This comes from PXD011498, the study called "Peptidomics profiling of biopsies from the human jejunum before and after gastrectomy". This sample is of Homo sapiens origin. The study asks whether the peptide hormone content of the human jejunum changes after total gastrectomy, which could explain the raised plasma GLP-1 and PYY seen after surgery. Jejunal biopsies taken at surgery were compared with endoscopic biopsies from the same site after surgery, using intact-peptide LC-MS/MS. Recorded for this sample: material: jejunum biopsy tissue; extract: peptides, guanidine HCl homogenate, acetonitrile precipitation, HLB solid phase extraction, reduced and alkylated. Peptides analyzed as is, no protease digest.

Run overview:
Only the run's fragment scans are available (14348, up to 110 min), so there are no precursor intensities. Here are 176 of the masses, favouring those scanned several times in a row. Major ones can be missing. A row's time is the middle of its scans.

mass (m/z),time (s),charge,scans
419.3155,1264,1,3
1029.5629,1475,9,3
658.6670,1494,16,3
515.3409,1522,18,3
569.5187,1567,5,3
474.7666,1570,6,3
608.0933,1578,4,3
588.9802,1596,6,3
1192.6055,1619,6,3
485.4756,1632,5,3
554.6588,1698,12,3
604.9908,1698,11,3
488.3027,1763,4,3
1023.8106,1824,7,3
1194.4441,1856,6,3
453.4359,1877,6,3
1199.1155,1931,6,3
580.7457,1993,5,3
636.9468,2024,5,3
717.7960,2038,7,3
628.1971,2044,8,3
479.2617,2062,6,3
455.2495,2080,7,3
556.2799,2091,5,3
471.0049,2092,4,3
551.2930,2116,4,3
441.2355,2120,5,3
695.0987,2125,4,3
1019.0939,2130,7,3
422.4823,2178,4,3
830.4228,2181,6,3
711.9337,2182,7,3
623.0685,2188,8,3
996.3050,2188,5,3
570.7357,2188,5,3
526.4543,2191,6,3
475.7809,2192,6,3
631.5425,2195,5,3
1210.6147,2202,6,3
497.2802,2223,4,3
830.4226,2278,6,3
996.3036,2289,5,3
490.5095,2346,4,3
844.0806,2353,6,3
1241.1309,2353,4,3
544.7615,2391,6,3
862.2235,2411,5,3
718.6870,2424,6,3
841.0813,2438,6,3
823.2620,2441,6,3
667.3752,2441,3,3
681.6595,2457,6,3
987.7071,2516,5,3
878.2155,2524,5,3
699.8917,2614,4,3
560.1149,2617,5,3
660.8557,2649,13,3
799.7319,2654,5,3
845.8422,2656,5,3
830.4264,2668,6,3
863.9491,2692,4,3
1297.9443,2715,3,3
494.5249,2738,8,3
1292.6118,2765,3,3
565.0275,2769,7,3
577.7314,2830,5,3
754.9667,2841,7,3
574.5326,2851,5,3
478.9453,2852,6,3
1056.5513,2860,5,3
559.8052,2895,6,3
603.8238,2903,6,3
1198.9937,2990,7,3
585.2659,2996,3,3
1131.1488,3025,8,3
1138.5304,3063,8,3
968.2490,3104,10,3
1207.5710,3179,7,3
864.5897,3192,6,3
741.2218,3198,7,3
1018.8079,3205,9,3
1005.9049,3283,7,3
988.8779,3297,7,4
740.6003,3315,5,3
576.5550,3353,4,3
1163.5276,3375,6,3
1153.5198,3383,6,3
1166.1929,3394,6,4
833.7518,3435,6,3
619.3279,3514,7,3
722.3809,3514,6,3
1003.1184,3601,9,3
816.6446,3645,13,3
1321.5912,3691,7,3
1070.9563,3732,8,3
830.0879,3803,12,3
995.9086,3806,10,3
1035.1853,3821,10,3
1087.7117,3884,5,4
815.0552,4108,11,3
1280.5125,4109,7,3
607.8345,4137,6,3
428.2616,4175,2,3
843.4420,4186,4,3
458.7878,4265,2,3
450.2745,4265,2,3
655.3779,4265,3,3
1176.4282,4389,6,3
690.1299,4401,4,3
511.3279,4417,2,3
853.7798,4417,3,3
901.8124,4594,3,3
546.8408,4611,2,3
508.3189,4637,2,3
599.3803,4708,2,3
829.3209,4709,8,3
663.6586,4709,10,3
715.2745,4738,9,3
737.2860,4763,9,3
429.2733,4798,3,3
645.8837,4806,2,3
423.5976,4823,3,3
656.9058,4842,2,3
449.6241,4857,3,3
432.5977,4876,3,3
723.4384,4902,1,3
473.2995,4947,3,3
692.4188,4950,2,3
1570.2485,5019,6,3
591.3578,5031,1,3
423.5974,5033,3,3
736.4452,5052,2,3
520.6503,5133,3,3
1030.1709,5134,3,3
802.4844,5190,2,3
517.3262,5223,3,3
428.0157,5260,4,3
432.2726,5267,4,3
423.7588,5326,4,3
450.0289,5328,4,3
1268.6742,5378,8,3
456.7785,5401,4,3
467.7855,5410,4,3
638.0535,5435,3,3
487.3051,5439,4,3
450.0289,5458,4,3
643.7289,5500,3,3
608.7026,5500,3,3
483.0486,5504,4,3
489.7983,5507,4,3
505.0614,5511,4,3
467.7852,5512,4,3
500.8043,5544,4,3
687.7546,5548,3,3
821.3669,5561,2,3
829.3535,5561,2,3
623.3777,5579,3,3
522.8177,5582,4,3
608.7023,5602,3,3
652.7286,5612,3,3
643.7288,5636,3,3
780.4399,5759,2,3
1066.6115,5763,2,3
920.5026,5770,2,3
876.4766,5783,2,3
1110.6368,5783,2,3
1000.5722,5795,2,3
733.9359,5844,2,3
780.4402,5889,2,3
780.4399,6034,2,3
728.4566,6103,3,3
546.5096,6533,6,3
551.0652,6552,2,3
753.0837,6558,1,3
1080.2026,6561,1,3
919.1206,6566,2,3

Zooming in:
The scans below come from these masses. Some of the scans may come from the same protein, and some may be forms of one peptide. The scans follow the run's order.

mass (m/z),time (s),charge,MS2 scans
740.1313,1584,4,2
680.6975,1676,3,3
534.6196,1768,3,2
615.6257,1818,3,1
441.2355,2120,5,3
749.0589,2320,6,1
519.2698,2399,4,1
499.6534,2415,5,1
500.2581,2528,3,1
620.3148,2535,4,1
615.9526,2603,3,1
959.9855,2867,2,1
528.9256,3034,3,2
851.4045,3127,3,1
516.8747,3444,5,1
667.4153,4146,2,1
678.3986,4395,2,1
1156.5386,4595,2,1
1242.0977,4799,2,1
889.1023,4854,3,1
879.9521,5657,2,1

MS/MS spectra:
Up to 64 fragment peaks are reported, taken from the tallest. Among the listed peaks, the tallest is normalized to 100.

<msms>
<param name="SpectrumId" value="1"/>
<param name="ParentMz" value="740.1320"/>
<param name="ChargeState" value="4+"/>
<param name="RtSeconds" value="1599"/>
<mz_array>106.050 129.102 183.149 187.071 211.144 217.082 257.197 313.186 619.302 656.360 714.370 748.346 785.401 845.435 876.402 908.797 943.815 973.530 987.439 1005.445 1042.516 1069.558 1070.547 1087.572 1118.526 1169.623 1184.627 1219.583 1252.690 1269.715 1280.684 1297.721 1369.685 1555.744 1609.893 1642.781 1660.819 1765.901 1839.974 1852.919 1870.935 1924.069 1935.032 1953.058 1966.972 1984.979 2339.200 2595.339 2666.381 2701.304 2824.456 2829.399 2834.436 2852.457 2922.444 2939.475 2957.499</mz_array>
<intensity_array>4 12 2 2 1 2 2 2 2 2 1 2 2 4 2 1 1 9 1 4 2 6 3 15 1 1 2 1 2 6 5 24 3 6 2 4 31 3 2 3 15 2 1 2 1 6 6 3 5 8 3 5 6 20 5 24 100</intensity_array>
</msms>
Best match: EDLGKIM[Oxidation]DHVKKEKREKEQQEEKS
Confidence: 90%
Annotated peaks: y1 +S = 106.050; y6 = 748.346; b6 = 656.360; b16 = 1953.058; b19^2+ +KEQ = 1169.623; b21 +QE = 2595.339; b22^3+ +E = 908.797; b23 +K = 2852.457; y17-NH3^2+ = 1069.558; b7-H2O = 785.401; b16-H2O = 1935.032; b23-H2O = 2834.436; a2 = 217.082; a23 = 2824.456; precursor = 2957.499

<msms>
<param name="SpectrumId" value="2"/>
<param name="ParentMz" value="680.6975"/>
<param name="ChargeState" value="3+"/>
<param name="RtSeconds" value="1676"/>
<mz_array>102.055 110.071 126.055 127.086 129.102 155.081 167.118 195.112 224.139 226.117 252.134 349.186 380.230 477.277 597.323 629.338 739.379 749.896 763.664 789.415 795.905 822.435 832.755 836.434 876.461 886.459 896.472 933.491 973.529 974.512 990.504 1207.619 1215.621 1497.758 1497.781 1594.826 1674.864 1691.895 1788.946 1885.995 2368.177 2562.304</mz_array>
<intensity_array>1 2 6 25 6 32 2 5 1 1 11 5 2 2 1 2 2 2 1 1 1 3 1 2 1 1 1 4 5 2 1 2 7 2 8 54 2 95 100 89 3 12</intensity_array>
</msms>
Best match: GPPPPPPGKPQGPPPQGGRPQ
Confidence: 99%
Annotated peaks: y7 = 739.379; y8 +P = 836.434; y9 +P = 933.491; y10 +G = 990.504; y12 +PQ = 1215.621; y15 +PGK = 1497.781; y16 +P = 1594.826; y17 +P = 1691.895; y18 +P = 1788.946; y19 +P = 1885.995; y19^3+ = 629.338; b2 +GP = 155.081; b3 +P = 252.134; b4 +P = 349.186; y2-H2O = 226.117; y16-NH3^2+ = 789.415; y17-NH3 = 1674.864; y18-NH3^2+ = 886.459; a2 = 127.086; a3 = 224.139; PP-CO internal = 167.118; PP internal = 195.112; PPGK internal = 380.230; PPPGK internal = 477.277

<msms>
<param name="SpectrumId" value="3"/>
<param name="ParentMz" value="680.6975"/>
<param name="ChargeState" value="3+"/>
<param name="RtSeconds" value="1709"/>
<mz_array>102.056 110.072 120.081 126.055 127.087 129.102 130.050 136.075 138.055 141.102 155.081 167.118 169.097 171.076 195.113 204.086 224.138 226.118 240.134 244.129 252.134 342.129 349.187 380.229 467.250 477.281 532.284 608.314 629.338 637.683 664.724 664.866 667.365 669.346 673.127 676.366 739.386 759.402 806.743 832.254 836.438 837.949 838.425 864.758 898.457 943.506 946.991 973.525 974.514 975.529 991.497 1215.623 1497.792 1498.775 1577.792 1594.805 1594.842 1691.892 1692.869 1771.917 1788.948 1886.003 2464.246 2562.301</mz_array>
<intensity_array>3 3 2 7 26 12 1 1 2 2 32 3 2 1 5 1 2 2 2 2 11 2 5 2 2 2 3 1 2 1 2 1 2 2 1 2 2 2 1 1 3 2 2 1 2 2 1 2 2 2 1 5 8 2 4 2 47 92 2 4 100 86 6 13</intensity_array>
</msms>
Same precursor as scan 2. The peaks in common include scan 2's y8, y12, y15, y16, y17, y18, y19 and y19^3+.
Best match: GPPPPPPGKPQGPPPQGGRPQ
Confidence: 99%
Annotated peaks: y2 +PQ = 244.129; y7 = 739.386; y8 +P = 836.438; y9^2+ +P = 467.250; y12 +PQG = 1215.623; y12^2+ = 608.314; y15 +PGK = 1497.792; y16 +P = 1594.842; y17 +P = 1691.892; y18 +P = 1788.948; y19 +P = 1886.003; y19^2+ = 943.506; y19^3+ = 629.338; b2 +GP = 155.081; b3 +P = 252.134; b4 +P = 349.187; y1-NH3 = 130.050; y2-H2O = 226.118; y18-NH3 = 1771.917; a2 = 127.087; a3 = 224.138; PP-CO internal = 167.118; PP internal = 195.113; PPGK internal = 380.229; PPPGK internal = 477.281

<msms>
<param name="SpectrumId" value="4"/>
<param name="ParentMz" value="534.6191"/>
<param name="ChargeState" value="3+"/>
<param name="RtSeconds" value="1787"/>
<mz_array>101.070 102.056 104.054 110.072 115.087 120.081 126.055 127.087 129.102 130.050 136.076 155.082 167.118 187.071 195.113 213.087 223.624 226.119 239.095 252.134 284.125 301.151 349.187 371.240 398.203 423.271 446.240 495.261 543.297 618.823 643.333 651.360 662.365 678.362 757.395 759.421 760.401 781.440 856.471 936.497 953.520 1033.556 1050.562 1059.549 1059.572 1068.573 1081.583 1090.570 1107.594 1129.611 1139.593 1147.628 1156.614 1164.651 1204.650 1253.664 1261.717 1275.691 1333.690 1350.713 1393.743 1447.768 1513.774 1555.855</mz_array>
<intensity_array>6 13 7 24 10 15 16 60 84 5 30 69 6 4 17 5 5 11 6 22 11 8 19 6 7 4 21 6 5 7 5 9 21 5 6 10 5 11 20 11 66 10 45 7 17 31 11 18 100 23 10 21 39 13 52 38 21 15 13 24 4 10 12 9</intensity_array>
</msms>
Against scan 2, the neutral mass is about 438.24 Da lighter. Recurring here: that scan's b2, b3 and b4. Shifted by that mass: that scan's y7 to 301.151 (y3 here), y8 to 398.203 (y4 here), y9 to 495.261 (y5 here), y15 to 1059.549 (y11 here), y16 to 1156.614 (y12 here).
Best match: GPPPPPPGKPQGPPPQG
Confidence: 99%
Annotated peaks: y3 +PQG = 301.151; y4 +P = 398.203; y5 +P = 495.261; y11 = 1059.549; y12 +P = 1156.614; y13 +P = 1253.664; y14 +P = 1350.713; y15 +P = 1447.768; b2 +GP = 155.082; b3 +P = 252.134; b4 +P = 349.187; b5 +P = 446.240; b6 +P = 543.297; b11 = 1050.562; b12 +G = 1107.594; b13 +P = 1204.650; b14^2+ +P = 651.360; y2-NH3 = 187.071; y3-NH3 = 284.125; y12-NH3 = 1139.593; y13-NH3^2+ = 618.823; y14-NH3 = 1333.690; b11-NH3 = 1033.556; b12-NH3 = 1090.570; a2 = 127.087; PP-CO internal = 167.118; PP internal = 195.113; PQ internal = 226.119; Q immonium = 101.070

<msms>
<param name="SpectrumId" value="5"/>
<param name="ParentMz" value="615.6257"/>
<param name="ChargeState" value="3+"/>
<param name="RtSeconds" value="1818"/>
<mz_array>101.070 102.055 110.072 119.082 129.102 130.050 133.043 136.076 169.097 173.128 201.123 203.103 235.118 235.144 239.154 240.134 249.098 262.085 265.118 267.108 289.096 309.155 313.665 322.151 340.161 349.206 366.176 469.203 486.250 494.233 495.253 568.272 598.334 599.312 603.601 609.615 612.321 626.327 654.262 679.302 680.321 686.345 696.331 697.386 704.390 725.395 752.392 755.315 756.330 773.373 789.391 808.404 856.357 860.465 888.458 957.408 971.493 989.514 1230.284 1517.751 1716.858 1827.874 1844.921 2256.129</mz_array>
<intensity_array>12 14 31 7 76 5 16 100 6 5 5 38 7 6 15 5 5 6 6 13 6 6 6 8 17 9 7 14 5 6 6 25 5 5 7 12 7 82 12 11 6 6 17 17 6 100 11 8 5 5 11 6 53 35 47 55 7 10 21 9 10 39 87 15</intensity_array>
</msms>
Best match: VPRSGEVYTC[Carbamidomethyl]QVEHPS
Confidence: 99%
Annotated peaks: y2 +PS = 203.103; y3 +H = 340.161; y4 +E = 469.203; y5 +V = 568.272; y6 +Q = 696.331; y7 +C[Carbamidomethyl] = 856.357; y8 +T = 957.408; b6 = 626.327; b6^2+ = 313.665; b7 +V = 725.395; b8 +Y = 888.458; b9 +T = 989.514; b9^2+ = 495.253; y3-H2O = 322.151; y6-NH3 = 679.302; b9-H2O = 971.493; b9-H2O^2+ = 486.250; b12-NH3^2+ = 680.321; a6 = 598.334; a8 = 860.465; precursor-H2O^3+ = 609.615; HP internal = 235.118; EH-H2O internal = 249.098; TC[Carbamidomethyl] internal = 262.085; YT internal = 265.118; EH internal = 267.108; C[Carbamidomethyl]Q internal = 289.096; VEH internal = 366.176; QVEH internal = 494.233; Q immonium = 101.070; E immonium = 102.055; H immonium = 110.072; C(cam) immonium = 133.043; Y immonium = 136.076

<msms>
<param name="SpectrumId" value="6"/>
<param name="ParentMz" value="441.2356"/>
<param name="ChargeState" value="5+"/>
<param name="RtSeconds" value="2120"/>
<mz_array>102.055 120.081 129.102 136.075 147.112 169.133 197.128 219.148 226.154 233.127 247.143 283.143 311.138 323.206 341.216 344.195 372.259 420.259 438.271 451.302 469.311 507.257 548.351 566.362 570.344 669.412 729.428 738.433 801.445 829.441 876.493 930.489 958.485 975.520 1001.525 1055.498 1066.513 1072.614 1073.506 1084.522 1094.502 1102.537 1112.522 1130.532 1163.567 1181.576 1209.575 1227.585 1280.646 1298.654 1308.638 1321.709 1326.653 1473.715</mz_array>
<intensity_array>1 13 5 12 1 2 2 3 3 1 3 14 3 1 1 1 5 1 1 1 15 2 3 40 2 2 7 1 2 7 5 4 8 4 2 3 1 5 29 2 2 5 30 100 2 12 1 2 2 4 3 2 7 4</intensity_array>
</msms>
Best match: SRGLRVC[Carbamidomethyl]EDGPVFYPPPKK
Confidence: 99%
Annotated peaks: y1 +K = 147.112; y3 +PK = 372.259; y4 +P = 469.311; y5 +P = 566.362; y6 +Y = 729.428; y7 +F = 876.493; y9 +PV = 1072.614; b5 = 570.344; b6 +V = 669.412; b7 +C[Carbamidomethyl] = 829.441; b8 +E = 958.485; b9 +D = 1073.506; b10 +G = 1130.532; b11 +P = 1227.585; b12 +V = 1326.653; b13 +F = 1473.715; y1-H2O = 129.102; y4-H2O = 451.302; b9-H2O = 1055.498; b10-H2O = 1112.522; b11-H2O = 1209.575; b12-H2O = 1308.638; a7 = 801.445; a8 = 930.489; a10 = 1102.537; a12 = 1298.654; PV-CO internal = 169.133; PV internal = 197.128; VF-CO internal = 219.148; PK internal = 226.154; VF internal = 247.143; FY-CO internal = 283.143; FY internal = 311.138; PPK internal = 323.206; PVF internal = 344.195; PPPK internal = 420.259; PVFY internal = 507.257; E immonium = 102.055; F immonium = 120.081; Y immonium = 136.075

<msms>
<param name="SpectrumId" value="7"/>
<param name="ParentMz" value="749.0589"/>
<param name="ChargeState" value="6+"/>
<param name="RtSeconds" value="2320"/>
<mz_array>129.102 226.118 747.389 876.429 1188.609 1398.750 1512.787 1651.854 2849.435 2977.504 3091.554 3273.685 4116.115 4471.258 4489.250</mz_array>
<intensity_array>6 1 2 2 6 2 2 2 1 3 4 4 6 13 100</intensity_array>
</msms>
Best match: not identified

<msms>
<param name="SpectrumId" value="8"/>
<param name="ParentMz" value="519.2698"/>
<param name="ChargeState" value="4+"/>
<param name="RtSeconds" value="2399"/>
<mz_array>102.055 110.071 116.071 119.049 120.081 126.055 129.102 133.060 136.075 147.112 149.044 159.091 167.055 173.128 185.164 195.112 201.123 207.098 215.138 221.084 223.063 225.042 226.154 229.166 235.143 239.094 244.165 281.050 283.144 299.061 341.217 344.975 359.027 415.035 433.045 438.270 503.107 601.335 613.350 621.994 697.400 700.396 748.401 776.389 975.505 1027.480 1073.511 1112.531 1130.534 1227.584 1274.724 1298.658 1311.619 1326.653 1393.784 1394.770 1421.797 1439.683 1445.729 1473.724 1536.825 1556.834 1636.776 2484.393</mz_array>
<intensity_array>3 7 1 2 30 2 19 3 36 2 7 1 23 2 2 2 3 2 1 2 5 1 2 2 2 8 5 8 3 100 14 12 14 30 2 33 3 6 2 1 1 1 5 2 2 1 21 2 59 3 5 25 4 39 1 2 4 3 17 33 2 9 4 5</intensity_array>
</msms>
Against scan 6, the neutral mass is about 128.09 Da lighter. The peaks in common include that scan's b9, b10, b11, b12, b13 and y1. Shifted by that mass: scan 6's y3 to 244.165 (y2 here), y4 to 341.217 (y3 here), y5 to 438.270 (y4 here), y6 to 601.335 (y5 here), y7 to 748.401 (y6 here).
Best match: SRGLRVC[Carbamidomethyl]EDGPVFYPPPK
Confidence: 99%
Annotated peaks: y1 +K = 147.112; y2 +P = 244.165; y3 +P = 341.217; y4 +P = 438.270; y5 +Y = 601.335; y6 +F = 748.401; b9 = 1073.511; b10 +G = 1130.534; b11 +P = 1227.584; b12 +V = 1326.653; b13 +F = 1473.724; b14 +Y = 1636.776; y1-H2O = 129.102; y2-H2O = 226.154; b10-H2O = 1112.531; a12 = 1298.658; a13 = 1445.729; PP internal = 195.112; E immonium = 102.055; F immonium = 120.081; Y immonium = 136.075

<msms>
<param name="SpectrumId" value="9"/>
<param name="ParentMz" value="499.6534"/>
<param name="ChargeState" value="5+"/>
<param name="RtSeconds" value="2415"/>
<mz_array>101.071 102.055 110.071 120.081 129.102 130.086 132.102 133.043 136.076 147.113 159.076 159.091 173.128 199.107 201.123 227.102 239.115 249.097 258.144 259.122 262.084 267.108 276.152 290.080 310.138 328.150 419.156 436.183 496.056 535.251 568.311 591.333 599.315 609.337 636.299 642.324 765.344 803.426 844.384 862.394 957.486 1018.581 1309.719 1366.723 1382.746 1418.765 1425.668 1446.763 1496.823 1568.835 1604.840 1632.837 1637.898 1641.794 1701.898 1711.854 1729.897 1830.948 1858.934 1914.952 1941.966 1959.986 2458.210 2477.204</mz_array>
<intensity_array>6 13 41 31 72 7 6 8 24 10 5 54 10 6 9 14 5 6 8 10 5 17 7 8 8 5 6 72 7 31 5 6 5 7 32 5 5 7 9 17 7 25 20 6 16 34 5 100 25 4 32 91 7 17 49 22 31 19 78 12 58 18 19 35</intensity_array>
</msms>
Best match: HEWKKLIM[Oxidation]VQHWPETVC[Carbamidomethyl]EK
Confidence: 98%
Annotated peaks: y1 +K = 147.113; y2 +E = 276.152; y3 +C[Carbamidomethyl] = 436.183; y4 +V = 535.251; y5 +T = 636.299; y6 +E = 765.344; y7 +P = 862.394; y15^2+ = 957.486; b2 +HE = 267.108; b9^2+ = 591.333; b10 +Q = 1309.719; b11 +H = 1446.763; b12 +W = 1632.837; b13 +P = 1729.897; b14 +E = 1858.934; b15 +T = 1959.986; y1-H2O = 129.102; y1-NH3 = 130.086; y2-H2O = 258.144; y3-NH3 = 419.156; y4-H2O^2+ = 259.122; y5-NH3^2+ = 310.138; y7-H2O = 844.384; b2-H2O = 249.097; b8-CH4SO = 1018.581; b12-CH4SO = 1568.835; b15-H2O = 1941.966; a2 = 239.115; a11 = 1418.765; a12 = 1604.840; a13 = 1701.898; a14 = 1830.948; precursor-H2O^5+ = 496.056; TV-CO internal = 173.128; PE-CO internal = 199.107; TV internal = 201.123; PE internal = 227.102; C[Carbamidomethyl]E-CO internal = 262.084; C[Carbamidomethyl]E internal = 290.080; PET internal = 328.150; Q immonium = 101.071; E immonium = 102.055; H immonium = 110.071; C(cam) immonium = 133.043; W immonium = 159.091

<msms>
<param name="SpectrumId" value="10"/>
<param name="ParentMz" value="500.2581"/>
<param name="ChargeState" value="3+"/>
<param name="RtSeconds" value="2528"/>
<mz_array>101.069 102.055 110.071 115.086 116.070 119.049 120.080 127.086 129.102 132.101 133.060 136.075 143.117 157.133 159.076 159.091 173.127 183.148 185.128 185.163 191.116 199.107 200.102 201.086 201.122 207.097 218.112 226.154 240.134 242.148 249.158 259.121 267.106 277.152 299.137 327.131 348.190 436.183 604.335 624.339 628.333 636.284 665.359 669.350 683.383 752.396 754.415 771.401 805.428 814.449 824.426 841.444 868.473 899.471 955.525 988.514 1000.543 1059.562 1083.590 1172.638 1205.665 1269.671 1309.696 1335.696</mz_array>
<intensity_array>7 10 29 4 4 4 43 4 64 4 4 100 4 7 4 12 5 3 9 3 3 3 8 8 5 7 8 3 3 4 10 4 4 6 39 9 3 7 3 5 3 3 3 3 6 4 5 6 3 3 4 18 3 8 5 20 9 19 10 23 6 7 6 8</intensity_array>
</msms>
Best match: YYLAFSAKSHIQA
Confidence: 90%
Annotated peaks: y2 +QA = 218.112; y6 = 683.383; y7 +A = 754.415; y8 +S = 841.444; y9 +F = 988.514; y10 +A = 1059.562; y11 +L = 1172.638; y12 +Y = 1335.696; b2 +YY = 327.131; y2-H2O = 200.102; y2-NH3 = 201.086; y6-H2O = 665.359; y8-NH3 = 824.426; a2 = 299.137; LA-CO internal = 157.133; SA internal = 159.076; LA internal = 185.128; IQ internal = 242.148; YL-CO internal = 249.158; YL internal = 277.152; YLA internal = 348.190; Q immonium = 101.069; H immonium = 110.071; F immonium = 120.080; Y immonium = 136.075

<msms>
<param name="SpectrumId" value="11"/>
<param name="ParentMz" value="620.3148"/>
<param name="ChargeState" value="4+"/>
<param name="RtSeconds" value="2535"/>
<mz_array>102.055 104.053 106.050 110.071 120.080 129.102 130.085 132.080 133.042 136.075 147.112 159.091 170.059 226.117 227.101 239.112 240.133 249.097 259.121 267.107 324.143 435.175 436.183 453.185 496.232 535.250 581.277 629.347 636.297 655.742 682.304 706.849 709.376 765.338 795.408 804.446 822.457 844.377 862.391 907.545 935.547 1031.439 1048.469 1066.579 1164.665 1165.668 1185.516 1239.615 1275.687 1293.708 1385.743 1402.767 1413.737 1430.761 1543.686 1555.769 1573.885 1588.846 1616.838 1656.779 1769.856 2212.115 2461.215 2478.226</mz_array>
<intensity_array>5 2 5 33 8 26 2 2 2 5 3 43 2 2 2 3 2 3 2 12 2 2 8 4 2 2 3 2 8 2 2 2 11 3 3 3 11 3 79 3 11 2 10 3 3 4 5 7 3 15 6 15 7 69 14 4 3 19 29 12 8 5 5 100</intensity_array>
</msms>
Against scan 9, the neutral mass is about 16.00 Da lighter. Shared peaks include that scan's b2, y1, y3, y4, y5, y6 and y7. Moved by the same mass: that scan's b10 to 1293.708, b11 to 1430.761, b12 to 1616.838.
Best match: HEWKKLIMVQHWPETVC[Carbamidomethyl]EK
Confidence: 99%
Annotated peaks: y1 +K = 147.112; y3 +C[Carbamidomethyl]E = 436.183; y4 +V = 535.250; y5 +T = 636.297; y6 +E = 765.338; y7 +P = 862.391; y8 +W = 1048.469; y9 +H = 1185.516; y12 +MVQ = 1543.686; y13 +I = 1656.779; y14 +L = 1769.856; y17 +WKK = 2212.115; b2 +HE = 267.107; b3 +W = 453.185; b4 +K = 581.277; b5 +K = 709.376; b6 +L = 822.457; b7 +I = 935.547; b8 +M = 1066.579; b10 +VQ = 1293.708; b11 +H = 1430.761; b12 +W = 1616.838; y1-H2O = 129.102; y1-NH3 = 130.085; y4-H2O^2+ = 259.121; y7-H2O = 844.377; y8-NH3 = 1031.439; b2-H2O = 249.097; b3-H2O = 435.175; b6-H2O = 804.446; b10-H2O = 1275.687; b11-NH3 = 1413.737; a2 = 239.112; a7 = 907.545; a11 = 1402.767; a12 = 1588.846; precursor^2+ = 1239.615; precursor = 2478.226; PE internal = 227.101; HW internal = 324.143; MVQH internal = 496.232; E immonium = 102.055; M immonium = 104.053; H immonium = 110.071; C(cam) immonium = 133.042; W immonium = 159.091

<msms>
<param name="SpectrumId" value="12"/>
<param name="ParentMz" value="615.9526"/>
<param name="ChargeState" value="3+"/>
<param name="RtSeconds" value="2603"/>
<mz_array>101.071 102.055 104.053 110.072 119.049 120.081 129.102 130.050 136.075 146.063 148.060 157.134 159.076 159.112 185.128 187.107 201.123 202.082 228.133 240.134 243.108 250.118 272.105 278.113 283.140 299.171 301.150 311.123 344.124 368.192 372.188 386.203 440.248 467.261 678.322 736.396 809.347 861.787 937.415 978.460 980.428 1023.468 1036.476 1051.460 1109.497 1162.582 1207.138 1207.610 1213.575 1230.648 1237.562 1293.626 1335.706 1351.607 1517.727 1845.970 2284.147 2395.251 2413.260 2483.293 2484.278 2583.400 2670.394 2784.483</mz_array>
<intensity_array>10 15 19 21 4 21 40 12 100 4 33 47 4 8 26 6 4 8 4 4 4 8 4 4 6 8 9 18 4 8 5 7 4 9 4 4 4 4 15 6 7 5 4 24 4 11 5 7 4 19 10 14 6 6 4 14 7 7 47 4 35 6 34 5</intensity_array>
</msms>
Best match: ALNSVAYERSAMQNYE
Confidence: 90%
Annotated peaks: y1 +E = 148.060; y2 +Y = 311.123; b2 +AL = 185.128; b3 +N = 299.171; b4 +S = 386.203; b11 = 1162.582; b12 +M = 1293.626; y1-H2O = 130.050; y8-H2O = 980.428; b4-H2O = 368.192; b5-H2O = 467.261; b14-H2O = 1517.727; a2 = 157.134; NSV-H2O internal = 283.140; NSV internal = 301.150; NSVA internal = 372.188; Q immonium = 101.071; E immonium = 102.055; M immonium = 104.053; Y immonium = 136.075

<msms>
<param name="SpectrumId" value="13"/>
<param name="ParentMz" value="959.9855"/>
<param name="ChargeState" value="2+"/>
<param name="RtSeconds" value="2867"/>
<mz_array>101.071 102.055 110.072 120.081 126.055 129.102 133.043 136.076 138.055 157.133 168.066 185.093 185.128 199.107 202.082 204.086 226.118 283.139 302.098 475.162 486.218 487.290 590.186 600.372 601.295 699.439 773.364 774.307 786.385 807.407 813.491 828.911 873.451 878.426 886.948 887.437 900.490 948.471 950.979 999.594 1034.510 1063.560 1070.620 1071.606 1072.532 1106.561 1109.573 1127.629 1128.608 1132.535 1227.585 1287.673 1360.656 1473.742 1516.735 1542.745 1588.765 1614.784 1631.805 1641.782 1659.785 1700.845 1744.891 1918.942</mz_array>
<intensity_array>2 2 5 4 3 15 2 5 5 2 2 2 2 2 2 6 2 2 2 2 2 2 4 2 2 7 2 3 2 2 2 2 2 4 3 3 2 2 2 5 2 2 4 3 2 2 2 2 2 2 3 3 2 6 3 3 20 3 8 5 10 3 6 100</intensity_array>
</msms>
Best match: [Acetyl]-TSKKLVNSVAGC[Carbamidomethyl]ADDALAG
Confidence: 99%
Annotated peaks: b4 = 487.290; b5 +L = 600.372; b6 +V = 699.439; b7 +N = 813.491; b9 +SV = 999.594; b10 +A = 1070.620; b11 +G = 1127.629; b12 +C[Carbamidomethyl] = 1287.673; b14 +AD = 1473.742; b15 +D = 1588.765; b16 +A = 1659.785; b17^2+ +L = 886.948; y8-H2O = 774.307; y16-H2O = 1542.745; b15-NH3^2+ = 786.385; b16-H2O = 1641.782; b17-NH3^2+ = 878.426; a16 = 1631.805; precursor-H2O^2+ = 950.979; ADD internal = 302.098; C(cam) immonium = 133.043

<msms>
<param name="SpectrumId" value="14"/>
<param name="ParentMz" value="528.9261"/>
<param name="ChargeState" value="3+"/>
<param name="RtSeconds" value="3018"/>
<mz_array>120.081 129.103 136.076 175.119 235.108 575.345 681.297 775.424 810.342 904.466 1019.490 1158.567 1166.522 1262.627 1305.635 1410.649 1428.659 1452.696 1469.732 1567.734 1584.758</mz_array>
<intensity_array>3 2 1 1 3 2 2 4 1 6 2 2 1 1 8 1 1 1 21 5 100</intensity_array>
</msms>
Best match: DFFRDEAERIMR
Confidence: 99%
Annotated peaks: y1 +R = 175.119; y4 +RIM = 575.345; y6 +AE = 775.424; y7 +E = 904.466; y8 +D = 1019.490; y11 +FFR = 1469.732; b5 = 681.297; b6 +E = 810.342; b9 +AER = 1166.522; b11 +IM = 1410.649; y9-NH3 = 1158.567; y10-NH3 = 1305.635; y11-NH3 = 1452.696; a2 = 235.108; precursor = 1584.758; F immonium = 120.081

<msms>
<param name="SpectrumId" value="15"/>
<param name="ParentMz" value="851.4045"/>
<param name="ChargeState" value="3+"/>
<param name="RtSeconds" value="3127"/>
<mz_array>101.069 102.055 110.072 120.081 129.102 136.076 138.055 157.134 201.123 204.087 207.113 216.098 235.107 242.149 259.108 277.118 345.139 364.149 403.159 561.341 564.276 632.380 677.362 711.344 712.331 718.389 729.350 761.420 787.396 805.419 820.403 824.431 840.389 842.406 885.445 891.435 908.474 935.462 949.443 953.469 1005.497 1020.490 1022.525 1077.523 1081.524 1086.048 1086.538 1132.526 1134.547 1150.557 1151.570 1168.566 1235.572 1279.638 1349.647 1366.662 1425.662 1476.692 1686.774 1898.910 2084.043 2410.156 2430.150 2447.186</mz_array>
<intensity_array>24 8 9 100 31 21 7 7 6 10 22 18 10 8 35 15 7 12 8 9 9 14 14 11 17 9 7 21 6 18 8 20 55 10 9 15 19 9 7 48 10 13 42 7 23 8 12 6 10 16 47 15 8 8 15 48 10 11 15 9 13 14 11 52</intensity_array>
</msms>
Best match: [Acetyl]-SFSGKYQLQSQENFEAFMKAIG
Confidence: 90%
Annotated peaks: y10^2+ = 564.276; b2 +[Acetyl]-SF = 277.118; b3 +S = 364.149; b6 +GKY = 712.331; b7 +Q = 840.389; b8 +L = 953.469; b9 +Q = 1081.524; b10 +S = 1168.566; b12 +QE = 1425.662; b14 +NF = 1686.774; y3-H2O = 242.149; y12-H2O = 1366.662; y19-NH3^2+ = 1086.538; b2-H2O = 259.108; b4-H2O = 403.159; b8-H2O = 935.462; b10-H2O = 1150.557; a1 = 102.055; FS-CO internal = 207.113; QS internal = 216.098; FS internal = 235.107; SQE internal = 345.139; F immonium = 120.081; Y immonium = 136.076

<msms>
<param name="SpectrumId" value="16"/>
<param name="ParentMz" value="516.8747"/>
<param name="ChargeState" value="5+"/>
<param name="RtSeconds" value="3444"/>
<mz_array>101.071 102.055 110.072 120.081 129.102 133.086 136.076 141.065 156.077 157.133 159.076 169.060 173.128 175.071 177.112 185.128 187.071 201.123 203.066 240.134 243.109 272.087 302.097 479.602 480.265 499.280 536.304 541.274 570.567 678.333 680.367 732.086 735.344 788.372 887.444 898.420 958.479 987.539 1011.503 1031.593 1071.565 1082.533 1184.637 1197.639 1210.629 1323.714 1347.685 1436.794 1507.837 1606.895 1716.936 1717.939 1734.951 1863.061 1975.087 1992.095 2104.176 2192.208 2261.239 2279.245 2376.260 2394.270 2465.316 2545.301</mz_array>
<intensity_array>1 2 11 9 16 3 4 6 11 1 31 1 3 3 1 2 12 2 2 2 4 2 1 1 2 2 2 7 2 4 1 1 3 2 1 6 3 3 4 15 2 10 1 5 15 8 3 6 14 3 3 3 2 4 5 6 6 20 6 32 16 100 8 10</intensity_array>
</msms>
Best match: DADSSIEKQVALLKALYGHGQISH
Confidence: 99%
Annotated peaks: y1 +H = 156.077; y2 +S = 243.109; y5 +GQI = 541.274; y6 +H = 678.333; y7 +G = 735.344; y8 +Y = 898.420; y9 +L = 1011.503; y10 +A = 1082.533; y11 +K = 1210.629; y12 +L = 1323.714; y13 +L = 1436.794; y13^3+ = 479.602; y14 +A = 1507.837; y15 +V = 1606.895; y15^3+ = 536.304; y16 +Q = 1734.951; y17 +K = 1863.061; y18 +E = 1992.095; y20 +SI = 2192.208; y21 +S = 2279.245; y22 +D = 2394.270; y22^2+ = 1197.639; y23 +A = 2465.316; b2 +DA = 187.071; b3 +D = 302.097; y16-H2O = 1716.936; y16-NH3 = 1717.939; y18-NH3 = 1975.087; y18-H2O^2+ = 987.539; y21-H2O = 2261.239; y22-H2O = 2376.260; b2-H2O = 169.060; a2 = 159.076; AL-CO internal = 157.133; SI-CO internal = 173.128; SS internal = 175.071; AL internal = 185.128; SI internal = 201.123; DS internal = 203.066; Q immonium = 101.071; E immonium = 102.055; H immonium = 110.072; Y immonium = 136.076

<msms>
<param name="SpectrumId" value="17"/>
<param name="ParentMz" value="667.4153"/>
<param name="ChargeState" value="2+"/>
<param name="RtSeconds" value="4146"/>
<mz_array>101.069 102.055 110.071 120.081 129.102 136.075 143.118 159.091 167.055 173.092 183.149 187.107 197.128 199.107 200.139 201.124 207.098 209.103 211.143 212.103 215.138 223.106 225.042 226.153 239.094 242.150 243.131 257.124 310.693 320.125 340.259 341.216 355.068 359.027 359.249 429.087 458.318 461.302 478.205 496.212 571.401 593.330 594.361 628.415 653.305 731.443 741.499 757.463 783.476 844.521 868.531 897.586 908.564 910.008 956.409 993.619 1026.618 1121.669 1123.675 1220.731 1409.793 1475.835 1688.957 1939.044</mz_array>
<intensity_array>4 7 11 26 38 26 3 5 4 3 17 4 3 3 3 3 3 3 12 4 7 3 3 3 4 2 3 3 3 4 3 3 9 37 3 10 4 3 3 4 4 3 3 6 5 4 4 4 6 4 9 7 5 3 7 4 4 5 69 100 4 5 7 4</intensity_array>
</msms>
Best match: LPPEGVLGALLRV
Confidence: 99%
Annotated peaks: y5 = 571.401; y6 +G = 628.415; y7 +L = 741.499; y9 +GV = 897.586; y10 +E = 1026.618; y11 +P = 1123.675; y12 +P = 1220.731; b2 +LP = 211.143; b6 = 593.330; a2 = 183.149; LGA internal = 242.150; VLGA internal = 341.216; E immonium = 102.055

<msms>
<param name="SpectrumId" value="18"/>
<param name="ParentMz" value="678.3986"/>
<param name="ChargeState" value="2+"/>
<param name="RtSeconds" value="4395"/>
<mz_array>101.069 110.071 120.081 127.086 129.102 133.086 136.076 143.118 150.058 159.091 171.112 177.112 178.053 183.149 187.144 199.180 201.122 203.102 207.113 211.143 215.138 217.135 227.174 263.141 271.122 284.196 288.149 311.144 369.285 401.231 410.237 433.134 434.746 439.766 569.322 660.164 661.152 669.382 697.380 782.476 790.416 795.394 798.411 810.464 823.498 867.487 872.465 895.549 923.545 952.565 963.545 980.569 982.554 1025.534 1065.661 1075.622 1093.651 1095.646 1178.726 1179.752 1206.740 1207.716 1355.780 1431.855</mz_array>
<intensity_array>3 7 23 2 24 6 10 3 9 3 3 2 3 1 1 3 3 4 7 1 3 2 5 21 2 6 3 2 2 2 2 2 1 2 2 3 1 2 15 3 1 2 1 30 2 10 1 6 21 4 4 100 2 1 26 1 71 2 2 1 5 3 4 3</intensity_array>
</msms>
Best match: MRLPAQLLGLLM
Confidence: 99%
Annotated peaks: y1 +M = 150.058; y2 +L = 263.141; b2 +MR = 288.149; b3 +L = 401.231; b5 +PA = 569.322; b6 +Q = 697.380; b7 +L = 810.464; b8 +L = 923.545; b9 +G = 980.569; b10 +L = 1093.651; b11 +L = 1206.740; y11-NH3 = 1207.716; b2-NH3 = 271.122; b9-NH3 = 963.545; a6 = 669.382; a8 = 895.549; a10 = 1065.661; precursor = 1355.780; LG-CO internal = 143.118; LG internal = 171.112; LP-CO internal = 183.149; LL-CO internal = 199.180; LP internal = 211.143; LL internal = 227.174; LLG internal = 284.196; LPAQ internal = 410.237; Q immonium = 101.069

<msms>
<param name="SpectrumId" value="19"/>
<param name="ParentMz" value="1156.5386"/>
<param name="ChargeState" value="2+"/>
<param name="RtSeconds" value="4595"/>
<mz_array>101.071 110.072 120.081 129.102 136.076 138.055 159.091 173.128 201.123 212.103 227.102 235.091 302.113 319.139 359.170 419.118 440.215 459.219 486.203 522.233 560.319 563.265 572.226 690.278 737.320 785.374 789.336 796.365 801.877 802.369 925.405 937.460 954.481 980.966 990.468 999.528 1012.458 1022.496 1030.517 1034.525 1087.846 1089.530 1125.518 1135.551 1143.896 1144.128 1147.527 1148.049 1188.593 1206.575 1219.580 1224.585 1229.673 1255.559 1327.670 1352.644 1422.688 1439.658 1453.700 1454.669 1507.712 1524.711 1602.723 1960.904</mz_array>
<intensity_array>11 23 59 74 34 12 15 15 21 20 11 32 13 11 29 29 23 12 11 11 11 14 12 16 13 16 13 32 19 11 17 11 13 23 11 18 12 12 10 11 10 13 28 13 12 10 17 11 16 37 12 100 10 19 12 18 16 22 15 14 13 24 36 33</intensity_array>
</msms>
Best match: [Gln->pyro-Glu]-QAKEPC[Carbamidomethyl]VESLVSQYFQTVTD
Confidence: 99%
Annotated peaks: y2 +TD = 235.091; y5 +QTV = 563.265; b4 = 440.215; b7 +PC[Carbamidomethyl]V = 796.365; b8 +E = 925.405; b9 +S = 1012.458; b10 +L = 1125.518; b11 +V = 1224.585; b13 +SQ = 1439.658; b14 +Y = 1602.723; b14^2+ = 801.877; b11-H2O = 1206.575; b17-H2O = 1960.904; b17-H2O^2+ = 980.966; precursor-H2O^2+ = 1147.527; SL-CO internal = 173.128; SL internal = 201.123; EP internal = 227.102; EPC[Carbamidomethyl]V internal = 486.203; Q immonium = 101.071; F immonium = 120.081; Y immonium = 136.076

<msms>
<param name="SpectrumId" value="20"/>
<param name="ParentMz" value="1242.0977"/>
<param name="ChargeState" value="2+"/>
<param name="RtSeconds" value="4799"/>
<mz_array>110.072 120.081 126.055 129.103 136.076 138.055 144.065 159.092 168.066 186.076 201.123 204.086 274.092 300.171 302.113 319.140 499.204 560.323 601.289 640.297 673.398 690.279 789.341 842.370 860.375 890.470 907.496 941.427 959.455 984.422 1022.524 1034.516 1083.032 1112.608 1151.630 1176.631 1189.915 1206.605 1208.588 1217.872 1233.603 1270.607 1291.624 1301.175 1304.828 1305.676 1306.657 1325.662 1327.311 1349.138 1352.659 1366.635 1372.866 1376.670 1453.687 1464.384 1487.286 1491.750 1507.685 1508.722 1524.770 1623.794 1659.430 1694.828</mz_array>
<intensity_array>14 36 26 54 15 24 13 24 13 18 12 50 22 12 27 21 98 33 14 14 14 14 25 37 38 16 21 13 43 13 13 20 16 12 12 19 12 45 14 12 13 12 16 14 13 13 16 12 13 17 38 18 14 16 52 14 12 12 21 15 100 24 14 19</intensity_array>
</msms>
Best match: LGVTDDGMAVATGSWDSFLKIWN
Confidence: 99%
Annotated peaks: y2 +WN = 319.140; y4 +KI = 560.323; y5 +L = 673.398; y7 +SF = 907.496; y8 +D = 1022.524; y9 +W = 1208.588; y11 +GS = 1352.659; y12 +T = 1453.687; y13 +A = 1524.770; y14 +V = 1623.794; y15 +A = 1694.828; b6 = 601.289; b8 +GM = 789.341; b9 +A = 860.375; b10 +V = 959.455; b21^2+ = 1083.032; y2-NH3 = 302.113; y7-NH3 = 890.470; y13-NH3 = 1507.685; b7-H2O = 640.297; b9-H2O = 842.370; b10-H2O = 941.427; precursor-NH3^2+ = 1233.603; VT internal = 201.123; IW internal = 300.171; F immonium = 120.081; W immonium = 159.092

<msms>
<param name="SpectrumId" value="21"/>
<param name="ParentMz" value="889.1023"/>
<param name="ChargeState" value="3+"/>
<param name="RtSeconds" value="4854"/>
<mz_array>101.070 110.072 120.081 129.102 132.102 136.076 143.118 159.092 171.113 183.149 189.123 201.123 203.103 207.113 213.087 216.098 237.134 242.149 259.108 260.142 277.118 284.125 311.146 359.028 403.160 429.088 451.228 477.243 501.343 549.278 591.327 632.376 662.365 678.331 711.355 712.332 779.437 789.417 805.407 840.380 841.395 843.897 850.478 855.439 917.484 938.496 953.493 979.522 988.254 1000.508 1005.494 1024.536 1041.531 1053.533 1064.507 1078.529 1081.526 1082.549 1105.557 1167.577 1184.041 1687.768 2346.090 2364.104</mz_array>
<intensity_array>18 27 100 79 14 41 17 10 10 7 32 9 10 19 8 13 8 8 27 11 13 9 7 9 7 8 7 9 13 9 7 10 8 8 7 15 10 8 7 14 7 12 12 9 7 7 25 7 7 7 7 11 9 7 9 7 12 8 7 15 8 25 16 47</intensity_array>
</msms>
Compared with scan 15, the neutral mass is about 113.09 Da heavier. Recurring here: scan 15's b2, b6, b7 and b9.
Best match: [Acetyl]-SFSGKYQLQSQENFEAFMKAIGL
Confidence: 99%
Annotated peaks: y1 +L = 132.102; y2 +G = 189.123; y5 +KAI = 501.343; y6 +M = 632.376; y7 +F = 779.437; y8 +A = 850.478; y9 +E = 979.522; b2 +[Acetyl]-SF = 277.118; b6 = 712.332; b7 +Q = 840.380; b8^2+ +L = 477.243; b9 +Q = 1081.526; b14^2+ = 843.897; b20 = 2364.104; y2-H2O = 171.113; b2-H2O = 259.108; b4-H2O = 403.160; b9-NH3 = 1064.507; b20-H2O = 2346.090; a9 = 1053.533; QS internal = 216.098; QL internal = 242.149; MK internal = 260.142; Q immonium = 101.070; F immonium = 120.081; Y immonium = 136.076

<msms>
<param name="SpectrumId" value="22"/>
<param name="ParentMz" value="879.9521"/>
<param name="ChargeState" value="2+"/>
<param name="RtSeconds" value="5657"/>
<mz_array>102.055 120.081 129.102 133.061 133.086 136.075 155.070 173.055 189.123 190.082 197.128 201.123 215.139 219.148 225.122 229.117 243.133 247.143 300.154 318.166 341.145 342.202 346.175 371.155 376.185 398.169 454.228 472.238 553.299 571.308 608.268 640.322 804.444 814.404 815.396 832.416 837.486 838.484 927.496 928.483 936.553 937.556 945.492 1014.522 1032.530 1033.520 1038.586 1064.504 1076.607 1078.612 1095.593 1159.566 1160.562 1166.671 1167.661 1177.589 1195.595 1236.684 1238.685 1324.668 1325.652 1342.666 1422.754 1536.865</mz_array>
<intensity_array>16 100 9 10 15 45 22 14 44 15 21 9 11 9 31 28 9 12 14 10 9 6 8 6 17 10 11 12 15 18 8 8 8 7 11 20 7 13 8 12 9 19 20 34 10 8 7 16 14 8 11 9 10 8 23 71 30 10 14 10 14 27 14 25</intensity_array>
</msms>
Best match: AGTELVNFLSYFVELG
Confidence: 99%
Annotated peaks: y2 +LG = 189.123; y3 +E = 318.166; y7 = 814.404; b5 = 472.238; b6 +V = 571.308; b8 +NF = 832.416; b9 +L = 945.492; b10 +S = 1032.530; b11 +Y = 1195.595; b12 +F = 1342.666; y3-H2O = 300.154; b4-H2O = 341.145; b5-H2O = 454.228; b6-H2O = 553.299; b8-NH3 = 815.396; b9-NH3 = 928.483; b10-H2O = 1014.522; b11-H2O = 1177.589; b12-H2O = 1324.668; b12-NH3 = 1325.652; LS internal = 201.123; EL-CO internal = 215.139; FV-CO internal = 219.148; EL-H2O internal = 225.122; VE internal = 229.117; EL internal = 243.133; FV internal = 247.143; ELV internal = 342.202; FVE internal = 376.185; SYF internal = 398.169; E immonium = 102.055; F immonium = 120.081; Y immonium = 136.075

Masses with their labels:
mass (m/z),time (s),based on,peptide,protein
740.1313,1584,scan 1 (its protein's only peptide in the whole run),EDLGKIM[Oxidation]DHVKKEKREKEQQEEKS,TYW1B (or a close relative) (rests on one peptide)
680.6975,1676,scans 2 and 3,GPPPPPPGKPQGPPPQGGRPQ,PRH1
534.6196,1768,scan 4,GPPPPPPGKPQGPPPQG,PRH1
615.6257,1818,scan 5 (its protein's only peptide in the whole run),VPRSGEVYTC[Carbamidomethyl]QVEHPS,HLA-DRB1 (or a close relative) (rests on one peptide)
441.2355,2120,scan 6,SRGLRVC[Carbamidomethyl]EDGPVFYPPPKK,RNASET2
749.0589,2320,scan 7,unknown,-
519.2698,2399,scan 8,SRGLRVC[Carbamidomethyl]EDGPVFYPPPK,RNASET2
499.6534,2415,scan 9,HEWKKLIM[Oxidation]VQHWPETVC[Carbamidomethyl]EK,RNASET2
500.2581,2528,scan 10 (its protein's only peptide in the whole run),YYLAFSAKSHIQA,SSR4 (rests on one peptide)
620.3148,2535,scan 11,HEWKKLIMVQHWPETVC[Carbamidomethyl]EK,RNASET2
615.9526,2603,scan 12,ALNSVAYERSAMQNYE,TAC1
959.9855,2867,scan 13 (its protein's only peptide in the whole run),[Acetyl]-TSKKLVNSVAGC[Carbamidomethyl]ADDALAG,TKFC (rests on one peptide)
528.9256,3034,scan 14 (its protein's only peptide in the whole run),DFFRDEAERIMR,DPEP1 (rests on one peptide)
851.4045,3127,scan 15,[Acetyl]-SFSGKYQLQSQENFEAFMKAIG,FABP1
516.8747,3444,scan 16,DADSSIEKQVALLKALYGHGQISH,TAC1
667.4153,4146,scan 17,LPPEGVLGALLRV,PCSK1N
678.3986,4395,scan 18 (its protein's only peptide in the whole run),MRLPAQLLGLLM,IGKV2D-26 (or a close relative) (rests on one peptide)
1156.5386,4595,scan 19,[Gln->pyro-Glu]-QAKEPC[Carbamidomethyl]VESLVSQYFQTVTD,APOA2
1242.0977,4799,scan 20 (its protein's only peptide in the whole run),LGVTDDGMAVATGSWDSFLKIWN,GNB2 (or a close relative) (rests on one peptide)
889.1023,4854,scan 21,[Acetyl]-SFSGKYQLQSQENFEAFMKAIGL,FABP1
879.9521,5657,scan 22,AGTELVNFLSYFVELG,APOA2

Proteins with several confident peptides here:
- Scans 2, 3 and 4: 2 peptides of Salivary acidic proline-rich phosphoprotein 1/2 (PRH1, P02810). These scans cover residues 137-157 of its 166 residues.
- Scans 6, 8, 9 and 11: 3 peptides of Ribonuclease T2 (RNASET2, O00584). These scans cover residues 32-50 and 235-253 of its 256 residues.
- Scans 12 and 16: 2 peptides of Protachykinin-1 (TAC1, P20366). These scans cover residues 72-95 and 111-126 of its 129 residues.
- Scans 15 and 21: 2 peptides of Fatty acid-binding protein, liver (FABP1, P07148). These scans cover residues 2-24 of its 127 residues.
- Scans 19 and 22: 2 peptides of Apolipoprotein A-II (APOA2, P02652). These scans cover residues 24-43 and 79-94 of its 100 residues.